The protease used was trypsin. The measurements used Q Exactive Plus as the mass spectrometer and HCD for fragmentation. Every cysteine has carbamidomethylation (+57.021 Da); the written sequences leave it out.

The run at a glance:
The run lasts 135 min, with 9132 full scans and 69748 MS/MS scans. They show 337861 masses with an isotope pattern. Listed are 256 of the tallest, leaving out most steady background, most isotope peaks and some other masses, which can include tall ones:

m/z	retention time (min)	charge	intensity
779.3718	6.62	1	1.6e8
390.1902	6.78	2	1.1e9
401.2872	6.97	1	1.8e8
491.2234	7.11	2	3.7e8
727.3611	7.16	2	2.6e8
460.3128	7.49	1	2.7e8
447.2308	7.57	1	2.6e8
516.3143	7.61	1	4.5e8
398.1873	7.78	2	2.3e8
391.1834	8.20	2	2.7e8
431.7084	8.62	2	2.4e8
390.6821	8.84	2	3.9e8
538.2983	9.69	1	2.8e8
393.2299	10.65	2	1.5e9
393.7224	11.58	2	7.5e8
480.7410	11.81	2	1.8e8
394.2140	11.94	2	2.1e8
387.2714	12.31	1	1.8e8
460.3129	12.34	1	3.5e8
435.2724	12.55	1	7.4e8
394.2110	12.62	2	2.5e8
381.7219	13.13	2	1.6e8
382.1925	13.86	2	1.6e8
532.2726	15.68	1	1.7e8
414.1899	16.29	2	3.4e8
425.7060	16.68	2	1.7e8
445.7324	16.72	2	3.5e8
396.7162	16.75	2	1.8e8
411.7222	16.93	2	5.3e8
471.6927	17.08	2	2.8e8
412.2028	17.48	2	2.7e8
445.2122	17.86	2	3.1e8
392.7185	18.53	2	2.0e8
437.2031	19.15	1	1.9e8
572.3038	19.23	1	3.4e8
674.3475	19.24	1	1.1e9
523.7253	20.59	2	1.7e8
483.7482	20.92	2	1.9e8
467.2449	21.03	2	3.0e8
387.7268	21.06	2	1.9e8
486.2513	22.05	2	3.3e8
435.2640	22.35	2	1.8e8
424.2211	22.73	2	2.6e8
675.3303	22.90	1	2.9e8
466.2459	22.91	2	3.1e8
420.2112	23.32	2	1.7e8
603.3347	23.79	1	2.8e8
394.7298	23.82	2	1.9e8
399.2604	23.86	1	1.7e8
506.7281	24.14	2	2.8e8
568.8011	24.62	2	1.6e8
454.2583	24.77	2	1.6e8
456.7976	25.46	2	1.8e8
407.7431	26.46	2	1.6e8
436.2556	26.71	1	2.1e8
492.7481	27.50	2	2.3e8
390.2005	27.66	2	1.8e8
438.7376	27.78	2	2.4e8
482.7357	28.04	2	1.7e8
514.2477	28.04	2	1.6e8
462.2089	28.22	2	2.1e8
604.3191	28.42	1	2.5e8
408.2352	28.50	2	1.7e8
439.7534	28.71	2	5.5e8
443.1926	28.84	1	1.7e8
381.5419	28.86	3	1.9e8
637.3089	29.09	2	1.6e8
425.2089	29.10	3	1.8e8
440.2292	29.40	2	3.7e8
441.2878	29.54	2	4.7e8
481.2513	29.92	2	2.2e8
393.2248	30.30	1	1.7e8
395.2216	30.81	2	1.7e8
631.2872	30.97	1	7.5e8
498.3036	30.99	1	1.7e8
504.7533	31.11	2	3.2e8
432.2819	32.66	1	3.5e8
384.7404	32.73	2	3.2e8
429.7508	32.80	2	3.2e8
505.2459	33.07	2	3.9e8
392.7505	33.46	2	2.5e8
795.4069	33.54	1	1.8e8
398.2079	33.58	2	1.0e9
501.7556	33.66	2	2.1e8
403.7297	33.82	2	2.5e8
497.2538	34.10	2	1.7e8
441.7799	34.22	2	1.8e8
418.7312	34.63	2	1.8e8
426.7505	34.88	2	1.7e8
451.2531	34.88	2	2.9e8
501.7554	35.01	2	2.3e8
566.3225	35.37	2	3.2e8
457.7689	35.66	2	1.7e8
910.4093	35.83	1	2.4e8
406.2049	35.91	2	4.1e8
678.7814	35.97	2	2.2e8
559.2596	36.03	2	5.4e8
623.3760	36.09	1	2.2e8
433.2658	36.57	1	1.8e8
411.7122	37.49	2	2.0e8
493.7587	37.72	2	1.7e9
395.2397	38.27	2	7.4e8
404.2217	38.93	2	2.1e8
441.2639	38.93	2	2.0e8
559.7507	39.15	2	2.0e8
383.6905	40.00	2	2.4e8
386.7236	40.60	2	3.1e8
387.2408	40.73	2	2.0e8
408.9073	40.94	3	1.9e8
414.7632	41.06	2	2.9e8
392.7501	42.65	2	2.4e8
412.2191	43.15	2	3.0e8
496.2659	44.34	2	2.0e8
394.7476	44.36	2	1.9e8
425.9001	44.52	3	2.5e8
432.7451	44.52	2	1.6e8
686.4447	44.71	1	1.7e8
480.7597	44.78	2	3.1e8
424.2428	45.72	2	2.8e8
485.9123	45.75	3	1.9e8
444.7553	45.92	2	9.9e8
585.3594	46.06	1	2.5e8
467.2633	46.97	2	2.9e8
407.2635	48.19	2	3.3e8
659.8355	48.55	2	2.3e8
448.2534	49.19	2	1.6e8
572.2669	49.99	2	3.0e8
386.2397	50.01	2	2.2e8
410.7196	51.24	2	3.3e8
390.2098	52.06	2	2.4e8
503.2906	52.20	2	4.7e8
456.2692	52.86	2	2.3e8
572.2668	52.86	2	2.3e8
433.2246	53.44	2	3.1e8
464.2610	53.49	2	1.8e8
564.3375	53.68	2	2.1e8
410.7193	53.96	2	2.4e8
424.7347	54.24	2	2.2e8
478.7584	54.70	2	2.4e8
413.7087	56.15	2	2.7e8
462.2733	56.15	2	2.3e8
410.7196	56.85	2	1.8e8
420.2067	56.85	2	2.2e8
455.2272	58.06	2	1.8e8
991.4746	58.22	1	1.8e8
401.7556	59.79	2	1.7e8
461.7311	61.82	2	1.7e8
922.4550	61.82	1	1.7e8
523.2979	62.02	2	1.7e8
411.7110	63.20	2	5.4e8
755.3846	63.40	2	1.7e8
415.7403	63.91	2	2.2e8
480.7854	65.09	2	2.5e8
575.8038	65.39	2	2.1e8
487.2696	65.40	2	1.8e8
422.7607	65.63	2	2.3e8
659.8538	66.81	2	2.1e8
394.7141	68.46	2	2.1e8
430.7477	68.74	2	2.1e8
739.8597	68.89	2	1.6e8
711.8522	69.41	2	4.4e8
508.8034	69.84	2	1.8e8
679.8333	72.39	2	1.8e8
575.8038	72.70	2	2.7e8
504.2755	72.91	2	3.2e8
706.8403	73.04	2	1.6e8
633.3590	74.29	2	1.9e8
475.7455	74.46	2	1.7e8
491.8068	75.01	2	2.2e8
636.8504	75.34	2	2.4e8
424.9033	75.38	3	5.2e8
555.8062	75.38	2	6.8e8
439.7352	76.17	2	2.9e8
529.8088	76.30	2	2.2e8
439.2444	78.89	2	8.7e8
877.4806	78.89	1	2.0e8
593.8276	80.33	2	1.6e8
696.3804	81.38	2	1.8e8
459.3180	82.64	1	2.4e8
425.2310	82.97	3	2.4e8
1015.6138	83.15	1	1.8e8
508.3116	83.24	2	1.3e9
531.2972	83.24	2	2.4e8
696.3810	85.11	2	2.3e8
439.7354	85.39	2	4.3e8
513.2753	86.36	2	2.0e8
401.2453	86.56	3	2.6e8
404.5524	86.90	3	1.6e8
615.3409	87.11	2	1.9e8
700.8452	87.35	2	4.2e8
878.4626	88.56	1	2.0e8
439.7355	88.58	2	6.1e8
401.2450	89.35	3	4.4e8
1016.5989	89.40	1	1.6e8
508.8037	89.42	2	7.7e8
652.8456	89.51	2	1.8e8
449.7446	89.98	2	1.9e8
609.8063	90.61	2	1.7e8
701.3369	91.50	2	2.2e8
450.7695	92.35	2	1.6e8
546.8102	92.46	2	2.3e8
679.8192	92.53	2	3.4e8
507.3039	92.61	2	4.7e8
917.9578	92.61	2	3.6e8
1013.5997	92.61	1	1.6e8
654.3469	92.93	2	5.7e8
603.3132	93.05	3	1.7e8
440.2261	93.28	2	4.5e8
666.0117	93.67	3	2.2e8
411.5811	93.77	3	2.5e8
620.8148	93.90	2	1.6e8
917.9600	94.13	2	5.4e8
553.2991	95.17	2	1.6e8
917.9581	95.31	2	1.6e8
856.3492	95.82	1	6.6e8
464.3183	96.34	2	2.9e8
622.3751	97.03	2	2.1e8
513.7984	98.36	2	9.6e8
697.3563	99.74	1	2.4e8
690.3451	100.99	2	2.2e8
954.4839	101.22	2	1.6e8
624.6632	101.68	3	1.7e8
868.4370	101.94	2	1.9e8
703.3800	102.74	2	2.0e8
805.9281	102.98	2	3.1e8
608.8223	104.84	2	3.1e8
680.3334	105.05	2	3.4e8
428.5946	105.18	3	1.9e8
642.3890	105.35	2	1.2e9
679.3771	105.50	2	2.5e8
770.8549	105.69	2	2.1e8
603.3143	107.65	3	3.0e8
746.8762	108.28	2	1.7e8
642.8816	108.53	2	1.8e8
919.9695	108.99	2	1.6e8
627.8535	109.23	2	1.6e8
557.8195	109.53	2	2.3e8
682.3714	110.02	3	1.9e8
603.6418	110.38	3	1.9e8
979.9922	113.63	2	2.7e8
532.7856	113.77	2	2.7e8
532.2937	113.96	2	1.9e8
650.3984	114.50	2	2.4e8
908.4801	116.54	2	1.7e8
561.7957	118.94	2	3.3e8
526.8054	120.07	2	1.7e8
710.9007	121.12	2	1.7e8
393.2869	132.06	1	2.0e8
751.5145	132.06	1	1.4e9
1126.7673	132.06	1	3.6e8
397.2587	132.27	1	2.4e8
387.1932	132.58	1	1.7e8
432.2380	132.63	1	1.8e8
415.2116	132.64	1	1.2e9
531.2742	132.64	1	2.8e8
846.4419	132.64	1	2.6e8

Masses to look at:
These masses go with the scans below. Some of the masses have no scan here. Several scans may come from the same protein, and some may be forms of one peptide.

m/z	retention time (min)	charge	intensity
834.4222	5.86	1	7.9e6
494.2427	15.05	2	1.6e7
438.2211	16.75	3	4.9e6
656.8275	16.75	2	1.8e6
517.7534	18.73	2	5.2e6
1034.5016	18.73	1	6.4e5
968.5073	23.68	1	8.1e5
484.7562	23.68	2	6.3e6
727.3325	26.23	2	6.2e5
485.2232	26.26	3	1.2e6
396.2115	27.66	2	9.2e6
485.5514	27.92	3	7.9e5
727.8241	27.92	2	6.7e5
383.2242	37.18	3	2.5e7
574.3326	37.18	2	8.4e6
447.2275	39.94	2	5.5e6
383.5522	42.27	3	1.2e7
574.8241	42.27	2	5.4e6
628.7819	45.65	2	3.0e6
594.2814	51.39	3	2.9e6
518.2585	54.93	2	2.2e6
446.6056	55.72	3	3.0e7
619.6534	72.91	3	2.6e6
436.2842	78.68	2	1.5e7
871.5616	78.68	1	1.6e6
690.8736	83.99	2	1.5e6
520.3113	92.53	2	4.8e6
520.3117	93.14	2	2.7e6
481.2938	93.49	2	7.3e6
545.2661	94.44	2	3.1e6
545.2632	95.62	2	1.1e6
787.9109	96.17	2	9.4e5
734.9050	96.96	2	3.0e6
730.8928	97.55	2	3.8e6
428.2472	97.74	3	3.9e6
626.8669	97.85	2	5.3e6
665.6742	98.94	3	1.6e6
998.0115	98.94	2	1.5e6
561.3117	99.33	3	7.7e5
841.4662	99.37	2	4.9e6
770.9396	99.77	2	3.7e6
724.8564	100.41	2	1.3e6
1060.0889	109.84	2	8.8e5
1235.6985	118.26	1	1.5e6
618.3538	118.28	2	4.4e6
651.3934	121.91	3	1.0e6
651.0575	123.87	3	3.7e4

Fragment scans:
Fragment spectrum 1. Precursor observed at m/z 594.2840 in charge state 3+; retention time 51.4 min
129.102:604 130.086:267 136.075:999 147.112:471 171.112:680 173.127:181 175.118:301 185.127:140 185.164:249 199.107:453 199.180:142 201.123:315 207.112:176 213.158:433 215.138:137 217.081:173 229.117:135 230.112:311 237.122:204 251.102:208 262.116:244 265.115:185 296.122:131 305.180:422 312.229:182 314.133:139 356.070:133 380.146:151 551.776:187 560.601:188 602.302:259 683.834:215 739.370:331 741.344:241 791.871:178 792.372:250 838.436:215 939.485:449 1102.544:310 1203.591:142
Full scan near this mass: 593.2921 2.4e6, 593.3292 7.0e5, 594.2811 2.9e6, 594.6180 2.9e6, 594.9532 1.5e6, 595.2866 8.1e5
Best hit: TPTDYTYTVYRDGTK
Posterior probability: 0.99
Fragment assignments: 147.112 (y1); 305.180 (y3); 739.370 (y6); 838.436 (y7); 939.485 (y8); 1102.544 (y9); 551.776 (y9^2); 1203.591 (y10); 602.302 (y10^2); 683.834 (y11^2); 741.344 (y12^2); 791.871 (y13^2); 560.601 (y14^3); 199.107 (b2); 129.102 (y1-H2O); 130.086 (y1-NH3); 171.112 (a2); 173.127 (internal TV-CO); 201.123 (internal TV); 217.081 (internal TD); 237.122 (internal YT-CO); 265.115 (internal YT); 296.122 (internal PTD-H2O); 314.133 (internal PTD); 380.146 (internal TDY); 136.075 (imm. Y); 792.372 (y13^2 13C)

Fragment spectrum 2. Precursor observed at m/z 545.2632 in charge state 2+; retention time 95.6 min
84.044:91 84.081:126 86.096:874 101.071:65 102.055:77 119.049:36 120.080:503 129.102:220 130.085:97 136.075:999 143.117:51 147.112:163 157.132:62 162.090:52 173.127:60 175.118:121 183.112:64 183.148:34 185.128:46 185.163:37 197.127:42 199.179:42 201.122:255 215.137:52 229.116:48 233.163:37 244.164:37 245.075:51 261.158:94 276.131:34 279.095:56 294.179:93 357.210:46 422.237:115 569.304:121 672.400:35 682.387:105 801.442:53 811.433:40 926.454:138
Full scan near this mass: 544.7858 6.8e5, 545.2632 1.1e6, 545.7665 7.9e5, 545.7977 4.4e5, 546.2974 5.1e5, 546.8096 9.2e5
Best hit: YN[+0.9840]ELFGAFK
Posterior probability: 0.90
Fragment assignments: 147.112 (y1); 294.179 (y2); 422.237 (y4); 569.304 (y5); 682.387 (y6); 811.433 (y7); 926.454 (y8); 279.095 (b2); 129.102 (y1-H2O); 130.085 (y1-NH3); 233.163 (internal LF-CO); 245.075 (internal N[+0.9840]E); 261.158 (internal LF); 276.131 (internal FGA); 84.044 (imm. E-H2O); 84.081 (imm. K-NH3); 86.096 (imm. L/I); 102.055 (imm. E); 120.080 (imm. F); 136.075 (imm. Y)

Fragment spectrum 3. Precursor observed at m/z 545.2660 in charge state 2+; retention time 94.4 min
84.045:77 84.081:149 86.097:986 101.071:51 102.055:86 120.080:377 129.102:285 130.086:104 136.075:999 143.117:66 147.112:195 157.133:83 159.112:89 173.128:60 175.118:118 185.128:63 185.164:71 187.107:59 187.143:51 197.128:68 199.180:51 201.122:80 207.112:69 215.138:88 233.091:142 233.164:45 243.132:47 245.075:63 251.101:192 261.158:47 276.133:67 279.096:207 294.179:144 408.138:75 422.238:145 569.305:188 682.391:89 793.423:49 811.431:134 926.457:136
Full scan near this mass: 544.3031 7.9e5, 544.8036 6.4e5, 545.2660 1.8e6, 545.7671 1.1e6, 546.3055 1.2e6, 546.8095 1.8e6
The same precursor as scan 2. Shared peaks include scan 2's b2, y1, y2, y4, y5, y6, y7 and y8.
Best hit: YN[+0.9840]ELFGAFK
Posterior probability: 0.99
Fragment assignments: 147.112 (y1); 294.179 (y2); 422.238 (y4); 569.305 (y5); 682.391 (y6); 811.431 (y7); 926.457 (y8); 279.096 (b2); 408.138 (b3); 129.102 (y1-H2O); 130.086 (y1-NH3); 793.423 (y7-H2O); 251.101 (a2); 215.138 (internal EL-CO); 233.164 (internal LF-CO); 243.132 (internal EL); 245.075 (internal N[+0.9840]E); 261.158 (internal LF); 276.133 (internal FGA); 84.045 (imm. E-H2O); 84.081 (imm. K-NH3); 86.097 (imm. L/I); 102.055 (imm. E); 120.080 (imm. F); 136.075 (imm. Y)

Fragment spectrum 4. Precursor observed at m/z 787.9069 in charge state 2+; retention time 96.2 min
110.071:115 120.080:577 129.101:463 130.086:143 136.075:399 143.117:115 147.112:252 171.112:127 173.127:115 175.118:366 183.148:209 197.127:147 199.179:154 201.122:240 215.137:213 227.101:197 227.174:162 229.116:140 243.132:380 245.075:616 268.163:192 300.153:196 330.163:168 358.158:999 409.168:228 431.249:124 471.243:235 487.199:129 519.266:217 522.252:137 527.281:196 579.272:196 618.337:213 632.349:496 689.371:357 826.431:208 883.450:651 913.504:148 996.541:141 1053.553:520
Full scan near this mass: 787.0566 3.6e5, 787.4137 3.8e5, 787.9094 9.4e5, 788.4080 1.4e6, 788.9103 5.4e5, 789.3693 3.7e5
Best hit: [-17.0265]-QAEPLGLGHAVLCAR
Posterior probability: 0.99
Fragment assignments: 175.118 (y1); 519.266 (y4); 618.337 (y5); 689.371 (y6); 826.431 (y7); 883.450 (y8); 996.541 (y9); 1053.553 (y10); 527.281 (y10^2); 632.349 (y12^2); 409.168 (b4); 522.252 (b5); 579.272 (b6); 268.163 (internal PLG); 110.071 (imm. H)

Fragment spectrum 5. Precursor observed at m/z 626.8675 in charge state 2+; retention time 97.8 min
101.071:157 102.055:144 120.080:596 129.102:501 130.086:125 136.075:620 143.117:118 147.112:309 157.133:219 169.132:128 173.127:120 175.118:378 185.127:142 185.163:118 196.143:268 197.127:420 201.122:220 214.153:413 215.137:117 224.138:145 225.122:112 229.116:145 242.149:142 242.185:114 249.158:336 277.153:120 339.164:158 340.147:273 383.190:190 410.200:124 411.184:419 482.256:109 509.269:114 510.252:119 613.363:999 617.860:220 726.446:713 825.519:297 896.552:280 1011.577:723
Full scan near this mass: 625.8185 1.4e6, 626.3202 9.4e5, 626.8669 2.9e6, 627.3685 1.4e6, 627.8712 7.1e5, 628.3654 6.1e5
Best hit: QLDAVLPVIER
Posterior probability: 0.99
Fragment assignments: 175.118 (y1); 613.363 (y5); 726.446 (y6); 825.519 (y7); 896.552 (y8); 1011.577 (y9); 242.149 (b2); 224.138 (b2-H2O); 225.122 (b2-NH3); 339.164 (b3-H2O); 340.147 (b3-NH3); 410.200 (b4-H2O); 411.184 (b4-NH3); 509.269 (b5-H2O); 510.252 (b5-NH3); 101.071 (a1); 214.153 (a2); 617.860 (parent-H2O^2); 169.132 (internal PV-CO); 197.127 (internal PV); 201.122 (internal LD-CO); 229.116 (internal LD); 102.055 (imm. E)

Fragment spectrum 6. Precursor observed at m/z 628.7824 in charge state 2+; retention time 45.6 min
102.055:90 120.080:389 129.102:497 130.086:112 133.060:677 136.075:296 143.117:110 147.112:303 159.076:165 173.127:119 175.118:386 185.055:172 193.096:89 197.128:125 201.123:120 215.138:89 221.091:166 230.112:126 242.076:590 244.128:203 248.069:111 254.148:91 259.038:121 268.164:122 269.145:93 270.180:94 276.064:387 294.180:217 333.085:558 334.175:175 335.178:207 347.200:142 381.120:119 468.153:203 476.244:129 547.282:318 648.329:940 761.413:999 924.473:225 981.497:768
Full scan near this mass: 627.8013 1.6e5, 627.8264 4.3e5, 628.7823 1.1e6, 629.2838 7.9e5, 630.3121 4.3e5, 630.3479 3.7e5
Best hit: N[+0.9840]CGYLTAETAR
Posterior probability: 0.99
Fragment assignments: 175.118 (y1); 347.200 (y3); 476.244 (y4); 547.282 (y5); 648.329 (y6); 761.413 (y7); 924.473 (y8); 981.497 (y9); 276.064 (b2); 333.085 (b3); 259.038 (b2-NH3); 248.069 (a2); 193.096 (internal GY-CO); 197.128 (internal LT-H2O); 215.138 (internal LT); 221.091 (internal GY); 334.175 (internal GYL); 381.120 (internal CGY); 102.055 (imm. E); 136.075 (imm. Y)

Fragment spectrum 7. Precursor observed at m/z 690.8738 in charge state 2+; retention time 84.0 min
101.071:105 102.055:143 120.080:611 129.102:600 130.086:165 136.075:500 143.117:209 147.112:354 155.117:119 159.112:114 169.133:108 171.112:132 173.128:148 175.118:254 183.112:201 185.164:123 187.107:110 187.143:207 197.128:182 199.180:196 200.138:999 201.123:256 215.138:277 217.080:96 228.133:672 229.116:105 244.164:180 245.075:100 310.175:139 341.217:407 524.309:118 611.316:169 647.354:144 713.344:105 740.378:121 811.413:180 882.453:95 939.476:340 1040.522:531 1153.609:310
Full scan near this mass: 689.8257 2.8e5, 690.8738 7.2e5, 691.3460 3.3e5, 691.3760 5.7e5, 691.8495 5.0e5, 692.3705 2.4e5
Best hit: NLLTGAASETIYK
Posterior probability: 0.99
Fragment assignments: 147.112 (y1); 310.175 (y2); 524.309 (y4); 740.378 (y6); 811.413 (y7); 882.453 (y8); 939.476 (y9); 1040.522 (y10); 1153.609 (y11); 228.133 (b2); 341.217 (b3); 129.102 (y1-H2O); 130.086 (y1-NH3); 200.138 (a2); 187.143 (internal LT-CO); 197.128 (internal LT-H2O); 215.138 (internal LT); 217.080 (internal SE); 102.055 (imm. E); 136.075 (imm. Y)

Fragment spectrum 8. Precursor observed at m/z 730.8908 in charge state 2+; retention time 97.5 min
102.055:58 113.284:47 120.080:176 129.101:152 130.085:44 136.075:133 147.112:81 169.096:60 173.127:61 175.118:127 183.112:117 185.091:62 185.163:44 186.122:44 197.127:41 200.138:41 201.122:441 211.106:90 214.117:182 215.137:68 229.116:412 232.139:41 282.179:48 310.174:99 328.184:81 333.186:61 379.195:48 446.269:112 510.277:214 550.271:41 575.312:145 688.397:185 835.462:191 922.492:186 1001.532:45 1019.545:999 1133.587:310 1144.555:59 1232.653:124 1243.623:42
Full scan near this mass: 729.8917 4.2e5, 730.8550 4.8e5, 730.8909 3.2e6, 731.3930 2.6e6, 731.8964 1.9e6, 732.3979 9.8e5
Best hit: EVVNPSFIELTGR
Posterior probability: 0.99
Fragment assignments: 175.118 (y1); 232.139 (y2); 333.186 (y3); 446.269 (y4); 575.312 (y5); 688.397 (y6); 835.462 (y7); 922.492 (y8); 1019.545 (y9); 510.277 (y9^2); 1133.587 (y10); 1232.653 (y11); 229.116 (b2); 328.184 (b3); 1001.532 (y9-H2O); 211.106 (b2-H2O); 310.174 (b3-H2O); 102.055 (a1); 201.122 (a2); 185.091 (internal PS); 186.122 (internal VN-CO); 197.127 (internal LT-H2O); 214.117 (internal VN); 215.137 (internal LT); 120.080 (imm. F)

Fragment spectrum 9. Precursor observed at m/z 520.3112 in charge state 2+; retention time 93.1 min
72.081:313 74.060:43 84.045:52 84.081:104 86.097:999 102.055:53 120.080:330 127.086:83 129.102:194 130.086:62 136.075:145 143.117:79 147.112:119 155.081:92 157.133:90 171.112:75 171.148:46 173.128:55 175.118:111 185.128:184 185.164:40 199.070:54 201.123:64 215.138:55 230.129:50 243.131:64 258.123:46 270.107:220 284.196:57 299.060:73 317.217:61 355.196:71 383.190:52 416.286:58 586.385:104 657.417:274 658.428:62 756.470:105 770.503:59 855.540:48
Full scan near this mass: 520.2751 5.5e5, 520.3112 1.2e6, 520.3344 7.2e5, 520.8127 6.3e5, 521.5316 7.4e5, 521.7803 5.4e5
Best hit: [+26.0157]-AGDIAAVVGLK
Posterior probability: 0.85
Fragment assignments: 147.112 (y1); 317.217 (y3); 416.286 (y4); 586.385 (y6); 770.503 (y8); 155.081 (b2); 270.107 (b3); 383.190 (b4); 129.102 (y1-H2O); 130.086 (y1-NH3); 127.086 (a2); 355.196 (a4); 143.117 (internal AV-CO); 157.133 (internal IA-CO); 171.112 (internal AV); 185.128 (internal IA); 72.081 (imm. V); 84.081 (imm. K-NH3); 86.097 (imm. L/I)

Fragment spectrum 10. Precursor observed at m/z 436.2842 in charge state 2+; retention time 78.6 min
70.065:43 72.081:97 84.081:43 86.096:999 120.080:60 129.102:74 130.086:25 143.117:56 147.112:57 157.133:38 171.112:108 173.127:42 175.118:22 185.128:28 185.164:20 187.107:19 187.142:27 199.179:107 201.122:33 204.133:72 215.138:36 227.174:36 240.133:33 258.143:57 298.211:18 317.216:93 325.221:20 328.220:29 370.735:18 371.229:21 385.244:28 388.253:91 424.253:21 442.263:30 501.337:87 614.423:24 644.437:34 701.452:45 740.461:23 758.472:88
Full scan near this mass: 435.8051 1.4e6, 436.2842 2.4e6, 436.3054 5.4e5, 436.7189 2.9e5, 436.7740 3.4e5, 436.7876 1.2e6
Best hit: LGSILAGLK
Posterior probability: 0.98
Fragment assignments: 147.112 (y1); 317.216 (y3); 388.253 (y4); 501.337 (y5); 614.423 (y6); 701.452 (y7); 758.472 (y8); 171.112 (b2); 258.143 (b3); 371.229 (b4); 129.102 (y1-H2O); 130.086 (y1-NH3); 740.461 (y8-H2O); 370.735 (y8-H2O^2); 240.133 (b3-H2O); 143.117 (a2); 157.133 (internal LA-CO); 173.127 (internal SI-CO); 185.128 (internal LA); 199.179 (internal IL-CO); 201.122 (internal SI); 227.174 (internal IL); 298.211 (internal ILA); 385.244 (internal SILA); 84.081 (imm. K-NH3); 86.096 (imm. L/I)

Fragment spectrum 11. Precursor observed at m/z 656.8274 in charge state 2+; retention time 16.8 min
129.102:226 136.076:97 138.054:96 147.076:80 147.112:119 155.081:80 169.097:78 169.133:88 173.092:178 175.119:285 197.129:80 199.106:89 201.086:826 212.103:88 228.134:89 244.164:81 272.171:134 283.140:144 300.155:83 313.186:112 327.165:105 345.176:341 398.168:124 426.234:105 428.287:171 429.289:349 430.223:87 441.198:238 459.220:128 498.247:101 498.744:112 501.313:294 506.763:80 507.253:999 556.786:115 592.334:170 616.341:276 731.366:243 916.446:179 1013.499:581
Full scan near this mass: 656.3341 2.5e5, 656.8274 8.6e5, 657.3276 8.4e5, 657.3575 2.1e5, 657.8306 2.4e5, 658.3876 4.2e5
Best hit: AEVPGQDN[+0.9840]TKPR
Posterior probability: 0.99
Fragment assignments: 175.119 (y1); 272.171 (y2); 501.313 (y4); 616.341 (y5); 731.366 (y6); 916.446 (y8); 1013.499 (y9); 507.253 (y9^2); 556.786 (y10^2); 201.086 (b2); 300.155 (b3); 498.247 (y9-H2O^2); 498.744 (y9-NH3^2); 173.092 (a2); 155.081 (internal PG); 169.133 (internal VP-CO); 197.129 (internal VP); 283.140 (internal PGQ); 327.165 (internal N[+0.9840]TK-H2O); 345.176 (internal N[+0.9840]TK); 398.168 (internal PGQD)

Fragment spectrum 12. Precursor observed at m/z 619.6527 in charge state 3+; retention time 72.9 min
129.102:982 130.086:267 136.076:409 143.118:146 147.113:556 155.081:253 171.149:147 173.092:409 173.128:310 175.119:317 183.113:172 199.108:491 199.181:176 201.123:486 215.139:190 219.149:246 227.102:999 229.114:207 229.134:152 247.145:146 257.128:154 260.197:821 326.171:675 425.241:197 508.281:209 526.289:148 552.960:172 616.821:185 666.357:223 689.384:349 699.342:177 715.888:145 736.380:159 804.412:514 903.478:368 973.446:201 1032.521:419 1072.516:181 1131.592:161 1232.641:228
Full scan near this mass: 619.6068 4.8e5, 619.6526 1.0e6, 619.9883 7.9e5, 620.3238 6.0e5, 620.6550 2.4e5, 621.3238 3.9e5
Best hit: VSPELTAHADVYNLGNR via the M+1 peak
Posterior probability: 0.35
Not ruled out: LDTNSPSIFQHLDELK 0.10
Fragment assignments (first sequence): 175.119 (y1); 736.380 (y6); 526.289 (b5); 699.342 (b13^2); 508.281 (b5-H2O); 136.076 (imm. Y)

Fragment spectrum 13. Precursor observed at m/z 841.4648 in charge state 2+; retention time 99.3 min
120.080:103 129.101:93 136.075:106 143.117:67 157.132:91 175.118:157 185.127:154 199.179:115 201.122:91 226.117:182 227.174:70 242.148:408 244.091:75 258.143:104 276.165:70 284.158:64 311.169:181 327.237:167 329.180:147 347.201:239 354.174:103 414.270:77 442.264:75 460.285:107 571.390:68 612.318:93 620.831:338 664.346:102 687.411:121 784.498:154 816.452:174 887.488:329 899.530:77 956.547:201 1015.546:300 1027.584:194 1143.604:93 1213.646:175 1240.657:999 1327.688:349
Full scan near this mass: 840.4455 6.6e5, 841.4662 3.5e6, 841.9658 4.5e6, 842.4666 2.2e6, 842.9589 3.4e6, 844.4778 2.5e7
Best hit: LAGLSPQQAENLIATR
Posterior probability: 0.99
Fragment assignments: 175.118 (y1); 276.165 (y2); 347.201 (y3); 460.285 (y4); 687.411 (y6); 816.452 (y7); 887.488 (y8); 1015.546 (y9); 1143.604 (y10); 1240.657 (y11); 620.831 (y11^2); 1327.688 (y12); 664.346 (y12^2); 185.127 (b2); 242.148 (b3); 442.264 (b5); 612.318 (y11-NH3^2); 157.132 (a2); 414.270 (a5); 201.122 (internal LS); 226.117 (internal PQ); 244.091 (internal EN); 258.143 (internal GLS); 329.180 (internal AGLS); 354.174 (internal PQQ)
Probable second peptide in the scan: ILDEGQAGDNVGLLLR [z=2] - 227.174 (b2); 571.390 (y5); 784.498 (y7); 899.530 (y8); 956.547 (y9); 1027.584 (y10)

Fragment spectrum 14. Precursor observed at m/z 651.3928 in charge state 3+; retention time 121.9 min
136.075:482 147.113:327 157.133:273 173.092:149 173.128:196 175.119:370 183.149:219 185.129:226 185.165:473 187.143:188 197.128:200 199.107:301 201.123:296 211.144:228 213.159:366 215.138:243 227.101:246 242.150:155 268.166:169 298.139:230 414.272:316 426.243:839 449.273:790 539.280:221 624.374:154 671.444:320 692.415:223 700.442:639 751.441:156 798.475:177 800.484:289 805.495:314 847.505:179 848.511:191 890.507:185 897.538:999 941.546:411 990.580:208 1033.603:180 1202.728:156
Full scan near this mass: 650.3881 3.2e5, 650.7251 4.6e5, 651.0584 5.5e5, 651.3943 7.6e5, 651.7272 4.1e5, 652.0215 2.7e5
Best hit: KLPIFGVDALPEALQLVK via the M+1 peak
Posterior probability: 0.90
Fragment assignments: 147.113 (y1); 671.444 (y6); 800.484 (y7); 897.538 (y8); 449.273 (y8^2); 941.546 (b9); 298.139 (internal PEA); 539.280 (internal PEALQ)

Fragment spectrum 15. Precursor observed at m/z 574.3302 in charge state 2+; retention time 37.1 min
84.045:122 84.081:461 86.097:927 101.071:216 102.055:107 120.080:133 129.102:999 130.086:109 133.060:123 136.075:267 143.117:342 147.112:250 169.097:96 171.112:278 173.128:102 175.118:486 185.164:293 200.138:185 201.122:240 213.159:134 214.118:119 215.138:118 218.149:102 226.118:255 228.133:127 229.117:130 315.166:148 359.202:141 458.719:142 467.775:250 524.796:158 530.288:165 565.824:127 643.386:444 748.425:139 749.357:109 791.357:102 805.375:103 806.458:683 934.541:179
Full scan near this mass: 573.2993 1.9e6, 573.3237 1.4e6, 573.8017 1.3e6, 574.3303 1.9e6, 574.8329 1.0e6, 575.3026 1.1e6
Best hit: VNKYNQLLR
Posterior probability: 0.98
Fragment assignments: 175.118 (y1); 643.386 (y5); 934.541 (y7); 467.775 (y7^2); 524.796 (y8^2); 214.118 (b2); 84.045 (imm. Q-NH3); 84.081 (imm. K-NH3); 86.097 (imm. L/I); 101.071 (imm. Q); 136.075 (imm. Y)

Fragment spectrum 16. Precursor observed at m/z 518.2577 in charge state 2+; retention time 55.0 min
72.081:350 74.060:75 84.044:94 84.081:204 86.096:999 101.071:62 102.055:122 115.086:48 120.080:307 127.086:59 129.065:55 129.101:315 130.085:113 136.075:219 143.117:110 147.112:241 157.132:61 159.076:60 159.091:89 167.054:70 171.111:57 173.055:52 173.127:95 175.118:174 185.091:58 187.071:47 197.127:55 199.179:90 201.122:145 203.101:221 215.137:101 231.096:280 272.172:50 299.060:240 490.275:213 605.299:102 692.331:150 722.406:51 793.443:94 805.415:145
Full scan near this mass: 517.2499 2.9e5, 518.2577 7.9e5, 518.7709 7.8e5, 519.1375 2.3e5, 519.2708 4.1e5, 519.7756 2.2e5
Best hit: TELSDFAPR
Posterior probability: 0.99
Fragment assignments: 175.118 (y1); 272.172 (y2); 490.275 (y4); 605.299 (y5); 692.331 (y6); 805.415 (y7); 231.096 (b2); 74.060 (a1); 203.101 (a2); 173.127 (internal LS-CO); 201.122 (internal LS); 84.044 (imm. E-H2O); 86.096 (imm. L/I); 102.055 (imm. E); 120.080 (imm. F)

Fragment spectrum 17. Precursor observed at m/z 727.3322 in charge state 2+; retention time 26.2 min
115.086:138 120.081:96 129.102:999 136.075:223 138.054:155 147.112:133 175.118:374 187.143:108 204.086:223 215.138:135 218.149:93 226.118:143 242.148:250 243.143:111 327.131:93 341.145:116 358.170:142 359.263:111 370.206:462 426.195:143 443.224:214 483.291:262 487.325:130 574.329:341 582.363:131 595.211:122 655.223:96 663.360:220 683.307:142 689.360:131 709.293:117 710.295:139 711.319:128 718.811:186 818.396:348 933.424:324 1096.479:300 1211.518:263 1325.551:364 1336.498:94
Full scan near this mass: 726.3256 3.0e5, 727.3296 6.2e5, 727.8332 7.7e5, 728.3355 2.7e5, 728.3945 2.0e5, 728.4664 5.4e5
Best hit: KNDYDEDSLQAR
Posterior probability: 0.99
Fragment assignments: 175.118 (y1); 574.329 (y5); 689.360 (y6); 818.396 (y7); 933.424 (y8); 1096.479 (y9); 1211.518 (y10); 1325.551 (y11); 243.143 (b2); 358.170 (b3); 226.118 (b2-NH3); 341.145 (b3-NH3); 718.811 (parent-NH3^2); 242.148 (internal LQ); 136.075 (imm. Y)

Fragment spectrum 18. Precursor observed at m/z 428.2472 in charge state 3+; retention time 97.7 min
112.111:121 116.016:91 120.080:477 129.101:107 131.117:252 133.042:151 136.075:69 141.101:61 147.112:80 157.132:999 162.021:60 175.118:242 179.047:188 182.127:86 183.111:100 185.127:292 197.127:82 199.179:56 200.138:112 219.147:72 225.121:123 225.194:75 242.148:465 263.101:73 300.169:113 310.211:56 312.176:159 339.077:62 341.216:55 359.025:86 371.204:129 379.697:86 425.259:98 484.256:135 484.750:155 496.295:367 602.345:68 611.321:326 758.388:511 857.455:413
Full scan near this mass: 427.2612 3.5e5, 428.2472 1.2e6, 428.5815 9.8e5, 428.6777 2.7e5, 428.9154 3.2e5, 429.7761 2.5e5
Best hit: AILQVFDAIHR
Posterior probability: 0.99
Fragment assignments: 175.118 (y1); 312.176 (y2); 425.259 (y3); 496.295 (y4); 611.321 (y5); 758.388 (y6); 379.697 (y6^2); 857.455 (y7); 185.127 (b2); 484.256 (y8-H2O^2); 484.750 (y8-NH3^2); 157.132 (a2); 242.148 (internal LQ); 263.101 (internal FD); 341.216 (internal LQV); 120.080 (imm. F)

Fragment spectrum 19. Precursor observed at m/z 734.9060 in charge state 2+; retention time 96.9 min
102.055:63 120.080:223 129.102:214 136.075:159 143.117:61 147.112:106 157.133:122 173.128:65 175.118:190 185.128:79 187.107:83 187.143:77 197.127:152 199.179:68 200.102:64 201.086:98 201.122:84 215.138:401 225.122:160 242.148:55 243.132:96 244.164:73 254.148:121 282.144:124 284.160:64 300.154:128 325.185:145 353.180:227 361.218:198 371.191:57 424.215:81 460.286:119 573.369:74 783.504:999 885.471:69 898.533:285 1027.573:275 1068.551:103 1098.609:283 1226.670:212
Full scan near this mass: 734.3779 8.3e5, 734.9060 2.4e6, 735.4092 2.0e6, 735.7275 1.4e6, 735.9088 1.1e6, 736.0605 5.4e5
Best hit: ELGAAEDPLLVSVR
Posterior probability: 0.99
Fragment assignments: 175.118 (y1); 361.218 (y3); 460.286 (y4); 573.369 (y5); 783.504 (y7); 898.533 (y8); 1027.573 (y9); 1098.609 (y10); 1226.670 (y12); 243.132 (b2); 300.154 (b3); 371.191 (b4); 225.122 (b2-H2O); 282.144 (b3-H2O); 353.180 (b4-H2O); 424.215 (b5-H2O); 102.055 (a1); 215.138 (a2); 187.107 (internal VS); 200.102 (internal GAA); 201.086 (internal AE); 242.148 (internal LGA)

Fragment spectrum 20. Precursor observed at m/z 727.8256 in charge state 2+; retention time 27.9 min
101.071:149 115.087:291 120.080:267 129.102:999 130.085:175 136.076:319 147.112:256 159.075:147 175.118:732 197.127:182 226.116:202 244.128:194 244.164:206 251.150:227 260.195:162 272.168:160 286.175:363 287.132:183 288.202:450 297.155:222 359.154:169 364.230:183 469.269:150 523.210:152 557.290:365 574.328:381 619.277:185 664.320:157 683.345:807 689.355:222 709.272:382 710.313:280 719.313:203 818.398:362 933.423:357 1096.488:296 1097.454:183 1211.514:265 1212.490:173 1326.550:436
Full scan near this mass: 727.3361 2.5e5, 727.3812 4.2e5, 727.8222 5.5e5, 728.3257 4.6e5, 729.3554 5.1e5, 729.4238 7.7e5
Relative to scan 17, this peptide measures about 0.99 Da heavier. Recurring here: scan 17's y1, y5, y6, y7, y8, y9 and y10. Moved by the same mass: scan 17's b2 to 244.128, b3 to 359.154, y11 to 1326.550.
Best hit: KN[+0.9840]DYDEDSLQAR
Posterior probability: 0.99
Fragment assignments: 175.118 (y1); 574.328 (y5); 689.355 (y6); 818.398 (y7); 933.423 (y8); 1096.488 (y9); 1211.514 (y10); 1326.550 (y11); 244.128 (b2); 359.154 (b3); 226.116 (b2-H2O); 719.313 (parent-NH3^2); 101.071 (imm. Q); 136.076 (imm. Y)

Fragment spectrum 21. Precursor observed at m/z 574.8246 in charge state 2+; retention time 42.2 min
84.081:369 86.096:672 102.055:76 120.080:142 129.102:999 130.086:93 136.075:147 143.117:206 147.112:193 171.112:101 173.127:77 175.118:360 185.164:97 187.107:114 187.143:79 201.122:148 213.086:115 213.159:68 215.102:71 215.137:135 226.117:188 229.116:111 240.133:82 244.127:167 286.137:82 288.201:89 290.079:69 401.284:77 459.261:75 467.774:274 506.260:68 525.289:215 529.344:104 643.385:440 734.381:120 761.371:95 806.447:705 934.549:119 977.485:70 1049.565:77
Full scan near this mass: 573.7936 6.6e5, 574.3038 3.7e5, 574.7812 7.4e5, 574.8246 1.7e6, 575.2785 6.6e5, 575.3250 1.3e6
Relative to scan 15, this peptide measures about 0.99 Da heavier. Recurring here: scan 15's y1, y5, y7 and y7^2. Shifted by that mass, divided by the ion's charge: scan 15's b2 to 215.102, y8^2 to 525.289.
Best hit: VN[+0.9840]KYNQLLR
Posterior probability: 0.99
Fragment assignments: 175.118 (y1); 288.201 (y2); 401.284 (y3); 529.344 (y4); 643.385 (y5); 806.447 (y6); 934.549 (y7); 467.774 (y7^2); 1049.565 (y8); 525.289 (y8^2); 215.102 (b2); 506.260 (b4); 459.261 (y7-NH3^2); 187.107 (a2); 244.127 (internal N[+0.9840]K); 84.081 (imm. K-NH3); 86.096 (imm. L/I); 136.075 (imm. Y)

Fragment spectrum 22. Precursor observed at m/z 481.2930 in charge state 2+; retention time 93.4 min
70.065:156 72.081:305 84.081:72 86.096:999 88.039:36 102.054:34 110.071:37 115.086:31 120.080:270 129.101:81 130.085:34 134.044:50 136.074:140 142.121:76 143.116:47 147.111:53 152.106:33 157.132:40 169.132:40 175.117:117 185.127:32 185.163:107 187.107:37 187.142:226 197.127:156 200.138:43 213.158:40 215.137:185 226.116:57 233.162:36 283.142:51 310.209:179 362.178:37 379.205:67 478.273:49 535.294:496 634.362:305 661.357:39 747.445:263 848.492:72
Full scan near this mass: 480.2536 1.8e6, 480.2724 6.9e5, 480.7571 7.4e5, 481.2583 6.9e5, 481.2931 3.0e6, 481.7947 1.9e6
Best hit: LTLVGVGFR
Posterior probability: 0.99
Fragment assignments: 175.117 (y1); 379.205 (y3); 478.273 (y4); 535.294 (y5); 634.362 (y6); 747.445 (y7); 848.492 (y8); 215.137 (b2); 362.178 (y3-NH3); 197.127 (b2-H2O); 310.209 (b3-H2O); 187.142 (a2); 185.163 (internal LV-CO); 213.158 (internal LV); 72.081 (imm. V); 86.096 (imm. L/I); 120.080 (imm. F)

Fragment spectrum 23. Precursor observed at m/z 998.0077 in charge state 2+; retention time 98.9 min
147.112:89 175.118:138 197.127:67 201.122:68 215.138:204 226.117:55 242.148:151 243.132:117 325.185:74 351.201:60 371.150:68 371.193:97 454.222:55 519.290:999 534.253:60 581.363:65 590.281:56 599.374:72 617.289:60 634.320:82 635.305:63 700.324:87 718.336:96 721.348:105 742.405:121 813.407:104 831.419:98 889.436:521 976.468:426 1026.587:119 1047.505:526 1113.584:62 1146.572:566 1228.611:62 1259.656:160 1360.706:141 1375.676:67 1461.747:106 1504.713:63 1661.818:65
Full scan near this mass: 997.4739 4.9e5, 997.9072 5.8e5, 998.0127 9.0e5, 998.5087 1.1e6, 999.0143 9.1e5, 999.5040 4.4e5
Best hit: GALEYTTIVASPASDPAGFK
Posterior probability: 0.99
Fragment assignments: 147.112 (y1); 351.201 (y3); 519.290 (y5); 634.320 (y6); 721.348 (y7); 889.436 (y9); 976.468 (y10); 1047.505 (y11); 1146.572 (y12); 1259.656 (y13); 1360.706 (y14); 1461.747 (y15); 242.148 (b3); 371.193 (b4); 534.253 (b5); 635.305 (b6); 617.289 (b6-H2O); 718.336 (b7-H2O); 831.419 (b8-H2O); 197.127 (internal TI-H2O); 215.138 (internal TI); 226.117 (internal PAG); 243.132 (internal LE)

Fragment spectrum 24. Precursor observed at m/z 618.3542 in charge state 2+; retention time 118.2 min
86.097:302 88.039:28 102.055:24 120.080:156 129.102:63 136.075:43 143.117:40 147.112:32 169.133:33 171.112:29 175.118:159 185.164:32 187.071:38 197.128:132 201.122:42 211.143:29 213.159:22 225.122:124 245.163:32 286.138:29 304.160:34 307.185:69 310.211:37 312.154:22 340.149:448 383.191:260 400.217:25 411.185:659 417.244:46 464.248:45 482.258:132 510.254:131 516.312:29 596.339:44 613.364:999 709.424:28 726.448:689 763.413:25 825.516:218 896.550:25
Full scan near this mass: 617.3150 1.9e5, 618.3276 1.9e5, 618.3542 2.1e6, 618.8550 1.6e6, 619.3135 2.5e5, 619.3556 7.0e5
Relative to scan 5, this peptide measures about 17.03 Da lighter. The peaks in common include that scan's y1, y5, y6, y7 and y8. Moved by the same mass: scan 5's b2 to 225.122.
Best hit: [-17.0265]-QLDAVLPVIER
Posterior probability: 0.99
Fragment assignments: 175.118 (y1); 304.160 (y2); 417.244 (y3); 516.312 (y4); 613.364 (y5); 307.185 (y5^2); 726.448 (y6); 825.516 (y7); 896.550 (y8); 225.122 (b2); 340.149 (b3); 411.185 (b4); 510.254 (b5); 400.217 (y3-NH3); 596.339 (y5-NH3); 709.424 (y6-NH3); 197.128 (a2); 312.154 (a3); 383.191 (a4); 482.258 (a5); 143.117 (internal AV-CO); 171.112 (internal AV); 185.164 (internal VL-CO); 187.071 (internal DA); 211.143 (internal LP); 213.159 (internal VL); 286.138 (internal DAV); 310.211 (internal VLP); 86.097 (imm. L/I); 88.039 (imm. D); 102.055 (imm. E)

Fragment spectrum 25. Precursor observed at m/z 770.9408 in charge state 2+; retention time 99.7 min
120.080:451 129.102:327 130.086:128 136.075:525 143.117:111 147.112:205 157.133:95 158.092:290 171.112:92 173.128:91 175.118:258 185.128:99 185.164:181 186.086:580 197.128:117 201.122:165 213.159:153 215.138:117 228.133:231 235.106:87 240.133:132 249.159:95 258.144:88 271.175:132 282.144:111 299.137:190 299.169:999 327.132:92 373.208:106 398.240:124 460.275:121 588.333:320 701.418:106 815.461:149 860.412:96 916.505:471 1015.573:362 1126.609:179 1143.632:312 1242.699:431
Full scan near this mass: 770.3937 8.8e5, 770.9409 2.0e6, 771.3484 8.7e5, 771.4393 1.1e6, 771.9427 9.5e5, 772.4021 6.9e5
Best hit: NAIVQVTNIGAALEK
Posterior probability: 0.99
Fragment assignments: 147.112 (y1); 460.275 (y4); 588.333 (y6); 701.418 (y7); 815.461 (y8); 916.505 (y9); 1015.573 (y10); 1143.632 (y11); 1242.699 (y12); 186.086 (b2); 299.169 (b3); 398.240 (b4); 129.102 (y1-H2O); 130.086 (y1-NH3); 258.144 (y2-H2O); 1126.609 (y11-NH3); 282.144 (b3-NH3); 158.092 (a2); 271.175 (a3); 143.117 (internal IG-CO); 157.133 (internal AI-CO); 171.112 (internal IG); 173.128 (internal VT-CO); 185.128 (internal AI); 185.164 (internal IV-CO); 201.122 (internal VT); 213.159 (internal IV); 228.133 (internal VQ)

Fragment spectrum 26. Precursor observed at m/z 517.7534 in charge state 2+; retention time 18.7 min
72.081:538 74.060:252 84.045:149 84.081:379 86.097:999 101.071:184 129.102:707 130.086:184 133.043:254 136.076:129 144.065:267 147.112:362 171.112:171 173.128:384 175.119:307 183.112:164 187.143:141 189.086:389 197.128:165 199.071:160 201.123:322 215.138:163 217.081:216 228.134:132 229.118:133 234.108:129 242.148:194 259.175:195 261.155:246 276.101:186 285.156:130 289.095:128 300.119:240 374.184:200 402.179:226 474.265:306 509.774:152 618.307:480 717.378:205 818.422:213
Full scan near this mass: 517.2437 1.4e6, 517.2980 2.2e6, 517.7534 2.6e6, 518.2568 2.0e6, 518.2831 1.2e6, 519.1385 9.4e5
Best hit: DTTVEEVNK
Posterior probability: 0.90
Fragment assignments: 147.112 (y1); 261.155 (y2); 618.307 (y5); 717.378 (y6); 818.422 (y7); 217.081 (b2); 129.102 (y1-H2O); 130.086 (y1-NH3); 199.071 (b2-H2O); 300.119 (b3-H2O); 189.086 (a2); 72.081 (imm. V); 74.060 (imm. T); 84.045 (imm. E-H2O); 84.081 (imm. K-NH3)

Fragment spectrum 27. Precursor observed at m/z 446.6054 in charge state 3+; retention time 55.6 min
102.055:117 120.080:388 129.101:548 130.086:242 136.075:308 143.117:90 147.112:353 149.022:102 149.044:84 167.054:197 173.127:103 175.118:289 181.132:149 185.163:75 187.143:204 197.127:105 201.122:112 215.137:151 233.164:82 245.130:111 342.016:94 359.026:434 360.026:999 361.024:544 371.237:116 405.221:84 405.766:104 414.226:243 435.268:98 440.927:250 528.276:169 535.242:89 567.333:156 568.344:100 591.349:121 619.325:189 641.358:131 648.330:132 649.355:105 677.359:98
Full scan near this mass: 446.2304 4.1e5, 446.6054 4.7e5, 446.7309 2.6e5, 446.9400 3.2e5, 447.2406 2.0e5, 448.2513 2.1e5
Best hit: RLEELLGRPVR
Posterior probability: 0.99
Fragment assignments: 175.118 (y1); 371.237 (y3); 405.766 (y7^2); 591.349 (y10^2); 528.276 (b4); 641.358 (b5); 567.333 (y5-NH3); 440.927 (parent-NH3^3); 102.055 (imm. E)

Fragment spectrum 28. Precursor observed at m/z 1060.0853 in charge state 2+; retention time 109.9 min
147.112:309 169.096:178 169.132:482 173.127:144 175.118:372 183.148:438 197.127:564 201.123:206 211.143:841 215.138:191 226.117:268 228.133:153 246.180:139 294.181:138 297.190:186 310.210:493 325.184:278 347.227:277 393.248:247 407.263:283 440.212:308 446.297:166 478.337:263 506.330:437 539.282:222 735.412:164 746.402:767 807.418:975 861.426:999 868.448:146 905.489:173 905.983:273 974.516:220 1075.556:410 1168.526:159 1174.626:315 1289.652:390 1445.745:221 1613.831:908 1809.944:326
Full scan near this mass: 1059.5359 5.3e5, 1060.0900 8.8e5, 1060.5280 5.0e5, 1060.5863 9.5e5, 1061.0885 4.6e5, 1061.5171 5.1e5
Best hit: LPVPVPAGVDVTIDGQDVTVK
Posterior probability: 0.99
Fragment assignments: 147.112 (y1); 246.180 (y2); 347.227 (y3); 446.297 (y4); 746.402 (y7); 861.426 (y8); 974.516 (y9); 1075.556 (y10); 1174.626 (y11); 1289.652 (y12); 1445.745 (y14); 1613.831 (y16); 807.418 (y16^2); 1809.944 (y18); 211.143 (b2); 310.210 (b3); 407.263 (b4); 506.330 (b5); 183.148 (a2); 478.337 (a5); 169.096 (internal PA); 169.132 (internal PV-CO); 173.127 (internal VT-CO); 197.127 (internal PV); 201.123 (internal VT); 215.138 (internal TI); 226.117 (internal PAG); 228.133 (internal AGV); 294.181 (internal PVP); 325.184 (internal VPAG); 393.248 (internal PVPV); 440.212 (internal PAGVD); 539.282 (internal PAGVDV)

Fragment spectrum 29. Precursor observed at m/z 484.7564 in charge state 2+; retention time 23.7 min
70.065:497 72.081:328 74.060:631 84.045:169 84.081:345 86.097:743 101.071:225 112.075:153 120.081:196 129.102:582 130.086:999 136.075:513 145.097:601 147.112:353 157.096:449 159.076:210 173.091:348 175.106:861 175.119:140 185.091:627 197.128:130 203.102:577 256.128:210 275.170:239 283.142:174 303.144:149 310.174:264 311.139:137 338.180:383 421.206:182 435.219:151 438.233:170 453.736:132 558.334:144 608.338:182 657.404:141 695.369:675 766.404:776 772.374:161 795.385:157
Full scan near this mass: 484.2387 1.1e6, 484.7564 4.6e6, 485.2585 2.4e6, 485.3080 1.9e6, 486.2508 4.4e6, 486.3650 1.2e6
Best hit: TTASGLQYK
Posterior probability: 0.99
Fragment assignments: 147.112 (y1); 310.174 (y2); 438.233 (y3); 608.338 (y5); 695.369 (y6); 766.404 (y7); 203.102 (b2); 129.102 (y1-H2O); 130.086 (y1-NH3); 421.206 (y3-NH3); 185.091 (b2-H2O); 256.128 (b3-H2O); 74.060 (a1); 175.106 (a2); 145.097 (internal TA-CO); 159.076 (internal AS); 173.091 (internal TA); 84.045 (imm. Q-NH3); 84.081 (imm. K-NH3); 86.097 (imm. L/I); 101.071 (imm. Q); 136.075 (imm. Y)

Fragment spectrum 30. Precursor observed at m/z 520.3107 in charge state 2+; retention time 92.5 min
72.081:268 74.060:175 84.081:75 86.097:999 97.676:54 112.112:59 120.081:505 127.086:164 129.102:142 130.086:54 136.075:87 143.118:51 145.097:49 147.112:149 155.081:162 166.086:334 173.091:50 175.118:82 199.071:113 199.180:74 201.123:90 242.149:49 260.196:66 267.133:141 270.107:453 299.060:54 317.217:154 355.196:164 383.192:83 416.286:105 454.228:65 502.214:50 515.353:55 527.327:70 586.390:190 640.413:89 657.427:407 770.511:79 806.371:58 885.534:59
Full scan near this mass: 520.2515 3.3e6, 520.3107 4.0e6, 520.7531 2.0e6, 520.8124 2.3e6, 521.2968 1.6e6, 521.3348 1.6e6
Same precursor as scan 9. Recurring here: that scan's b2, b3, b4, y1, y3, y4, y6 and y8.
Best hit: [+26.0157]-AGDIAAVVGLK
Posterior probability: 0.85
Fragment assignments: 147.112 (y1); 260.196 (y2); 317.217 (y3); 416.286 (y4); 515.353 (y5); 586.390 (y6); 657.427 (y7); 770.511 (y8); 885.534 (y9); 155.081 (b2); 270.107 (b3); 383.192 (b4); 454.228 (b5); 129.102 (y1-H2O); 130.086 (y1-NH3); 127.086 (a2); 355.196 (a4); 242.149 (internal AAV); 72.081 (imm. V); 84.081 (imm. K-NH3); 86.097 (imm. L/I)

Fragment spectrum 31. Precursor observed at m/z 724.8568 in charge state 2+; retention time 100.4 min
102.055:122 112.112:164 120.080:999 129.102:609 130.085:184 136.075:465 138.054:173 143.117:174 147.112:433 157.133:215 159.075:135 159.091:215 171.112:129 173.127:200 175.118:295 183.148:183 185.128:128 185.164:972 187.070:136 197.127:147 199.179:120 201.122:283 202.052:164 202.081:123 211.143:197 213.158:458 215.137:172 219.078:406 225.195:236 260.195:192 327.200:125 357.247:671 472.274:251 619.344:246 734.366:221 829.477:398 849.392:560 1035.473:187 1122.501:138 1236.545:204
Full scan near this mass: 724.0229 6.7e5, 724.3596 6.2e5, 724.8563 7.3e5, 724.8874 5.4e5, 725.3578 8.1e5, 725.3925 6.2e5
Best hit: IVNSWN[+0.9840]DFDPLK
Posterior probability: 0.99
Fragment assignments: 147.112 (y1); 260.195 (y2); 357.247 (y3); 472.274 (y4); 619.344 (y5); 734.366 (y6); 849.392 (y7); 1035.473 (y8); 1122.501 (y9); 1236.545 (y10); 213.158 (b2); 327.200 (b3); 129.102 (y1-H2O); 130.085 (y1-NH3); 185.164 (a2); 183.148 (internal PL-CO); 202.081 (internal NS); 211.143 (internal PL); 120.080 (imm. F); 159.091 (imm. W)

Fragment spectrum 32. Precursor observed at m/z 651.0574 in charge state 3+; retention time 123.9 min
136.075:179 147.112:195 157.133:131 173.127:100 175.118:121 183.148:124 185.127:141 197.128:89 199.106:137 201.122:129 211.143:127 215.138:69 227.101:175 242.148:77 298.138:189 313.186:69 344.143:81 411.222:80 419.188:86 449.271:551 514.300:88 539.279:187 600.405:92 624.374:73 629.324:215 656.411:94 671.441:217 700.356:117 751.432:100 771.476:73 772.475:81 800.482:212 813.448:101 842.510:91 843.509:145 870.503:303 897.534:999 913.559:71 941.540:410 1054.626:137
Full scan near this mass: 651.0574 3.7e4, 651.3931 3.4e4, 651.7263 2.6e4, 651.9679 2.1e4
Best hit: KLPIFGVDALPEALQLVK
Posterior probability: 0.90
Fragment assignments: 147.112 (y1); 600.405 (y5); 671.441 (y6); 800.482 (y7); 897.534 (y8); 449.271 (y8^2); 656.411 (b6); 870.503 (b8); 941.540 (b9); 1054.626 (b10); 842.510 (a8); 157.133 (internal AL-CO); 183.148 (internal LP-CO); 185.127 (internal AL); 199.106 (internal PE-CO); 211.143 (internal LP); 227.101 (internal PE); 242.148 (internal LQ); 298.138 (internal PEA); 313.186 (internal ALQ); 411.222 (internal ALPE); 419.188 (internal FGVD); 514.300 (internal PIFGV); 539.279 (internal PEALQ); 629.324 (internal PIFGVD)

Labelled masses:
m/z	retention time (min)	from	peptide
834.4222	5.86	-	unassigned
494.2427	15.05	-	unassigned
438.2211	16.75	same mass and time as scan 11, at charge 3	AEVPGQDN[+0.9840]TKPR
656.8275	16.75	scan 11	AEVPGQDN[+0.9840]TKPR
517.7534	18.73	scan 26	DTTVEEVNK
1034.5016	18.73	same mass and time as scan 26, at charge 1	DTTVEEVNK
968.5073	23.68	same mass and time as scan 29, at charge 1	TTASGLQYK
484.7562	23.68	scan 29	TTASGLQYK
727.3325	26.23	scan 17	KNDYDEDSLQAR
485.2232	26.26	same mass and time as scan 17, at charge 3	KNDYDEDSLQAR
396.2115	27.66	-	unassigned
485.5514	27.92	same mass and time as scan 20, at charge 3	KN[+0.9840]DYDEDSLQAR
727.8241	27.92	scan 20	KN[+0.9840]DYDEDSLQAR
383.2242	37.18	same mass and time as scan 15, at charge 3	VNKYNQLLR
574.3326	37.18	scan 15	VNKYNQLLR
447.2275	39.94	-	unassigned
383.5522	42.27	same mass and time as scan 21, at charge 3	VN[+0.9840]KYNQLLR
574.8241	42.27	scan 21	VN[+0.9840]KYNQLLR
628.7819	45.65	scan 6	N[+0.9840]CGYLTAETAR
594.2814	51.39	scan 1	TPTDYTYTVYRDGTK
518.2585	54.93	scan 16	TELSDFAPR
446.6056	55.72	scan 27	RLEELLGRPVR
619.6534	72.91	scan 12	VSPELTAHADVYNLGNR via the M+1 peak (only a guess)
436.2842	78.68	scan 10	LGSILAGLK
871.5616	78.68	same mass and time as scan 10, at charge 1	LGSILAGLK
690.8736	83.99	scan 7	NLLTGAASETIYK
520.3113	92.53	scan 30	[+26.0157]-AGDIAAVVGLK
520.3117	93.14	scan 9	[+26.0157]-AGDIAAVVGLK
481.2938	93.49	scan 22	LTLVGVGFR
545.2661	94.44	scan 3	YN[+0.9840]ELFGAFK
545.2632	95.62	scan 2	YN[+0.9840]ELFGAFK
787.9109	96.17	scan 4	[-17.0265]-QAEPLGLGHAVLCAR
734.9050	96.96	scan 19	ELGAAEDPLLVSVR
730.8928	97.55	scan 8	EVVNPSFIELTGR
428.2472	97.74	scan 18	AILQVFDAIHR
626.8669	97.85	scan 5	QLDAVLPVIER
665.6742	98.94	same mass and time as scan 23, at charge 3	GALEYTTIVASPASDPAGFK
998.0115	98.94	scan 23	GALEYTTIVASPASDPAGFK
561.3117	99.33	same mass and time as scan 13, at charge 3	LAGLSPQQAENLIATR
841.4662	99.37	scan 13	LAGLSPQQAENLIATR
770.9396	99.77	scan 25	NAIVQVTNIGAALEK
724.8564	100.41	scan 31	IVNSWN[+0.9840]DFDPLK
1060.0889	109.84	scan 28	LPVPVPAGVDVTIDGQDVTVK
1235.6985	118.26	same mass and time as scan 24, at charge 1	[-17.0265]-QLDAVLPVIER
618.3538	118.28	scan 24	[-17.0265]-QLDAVLPVIER
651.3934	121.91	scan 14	KLPIFGVDALPEALQLVK via the M+1 peak
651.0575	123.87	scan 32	KLPIFGVDALPEALQLVK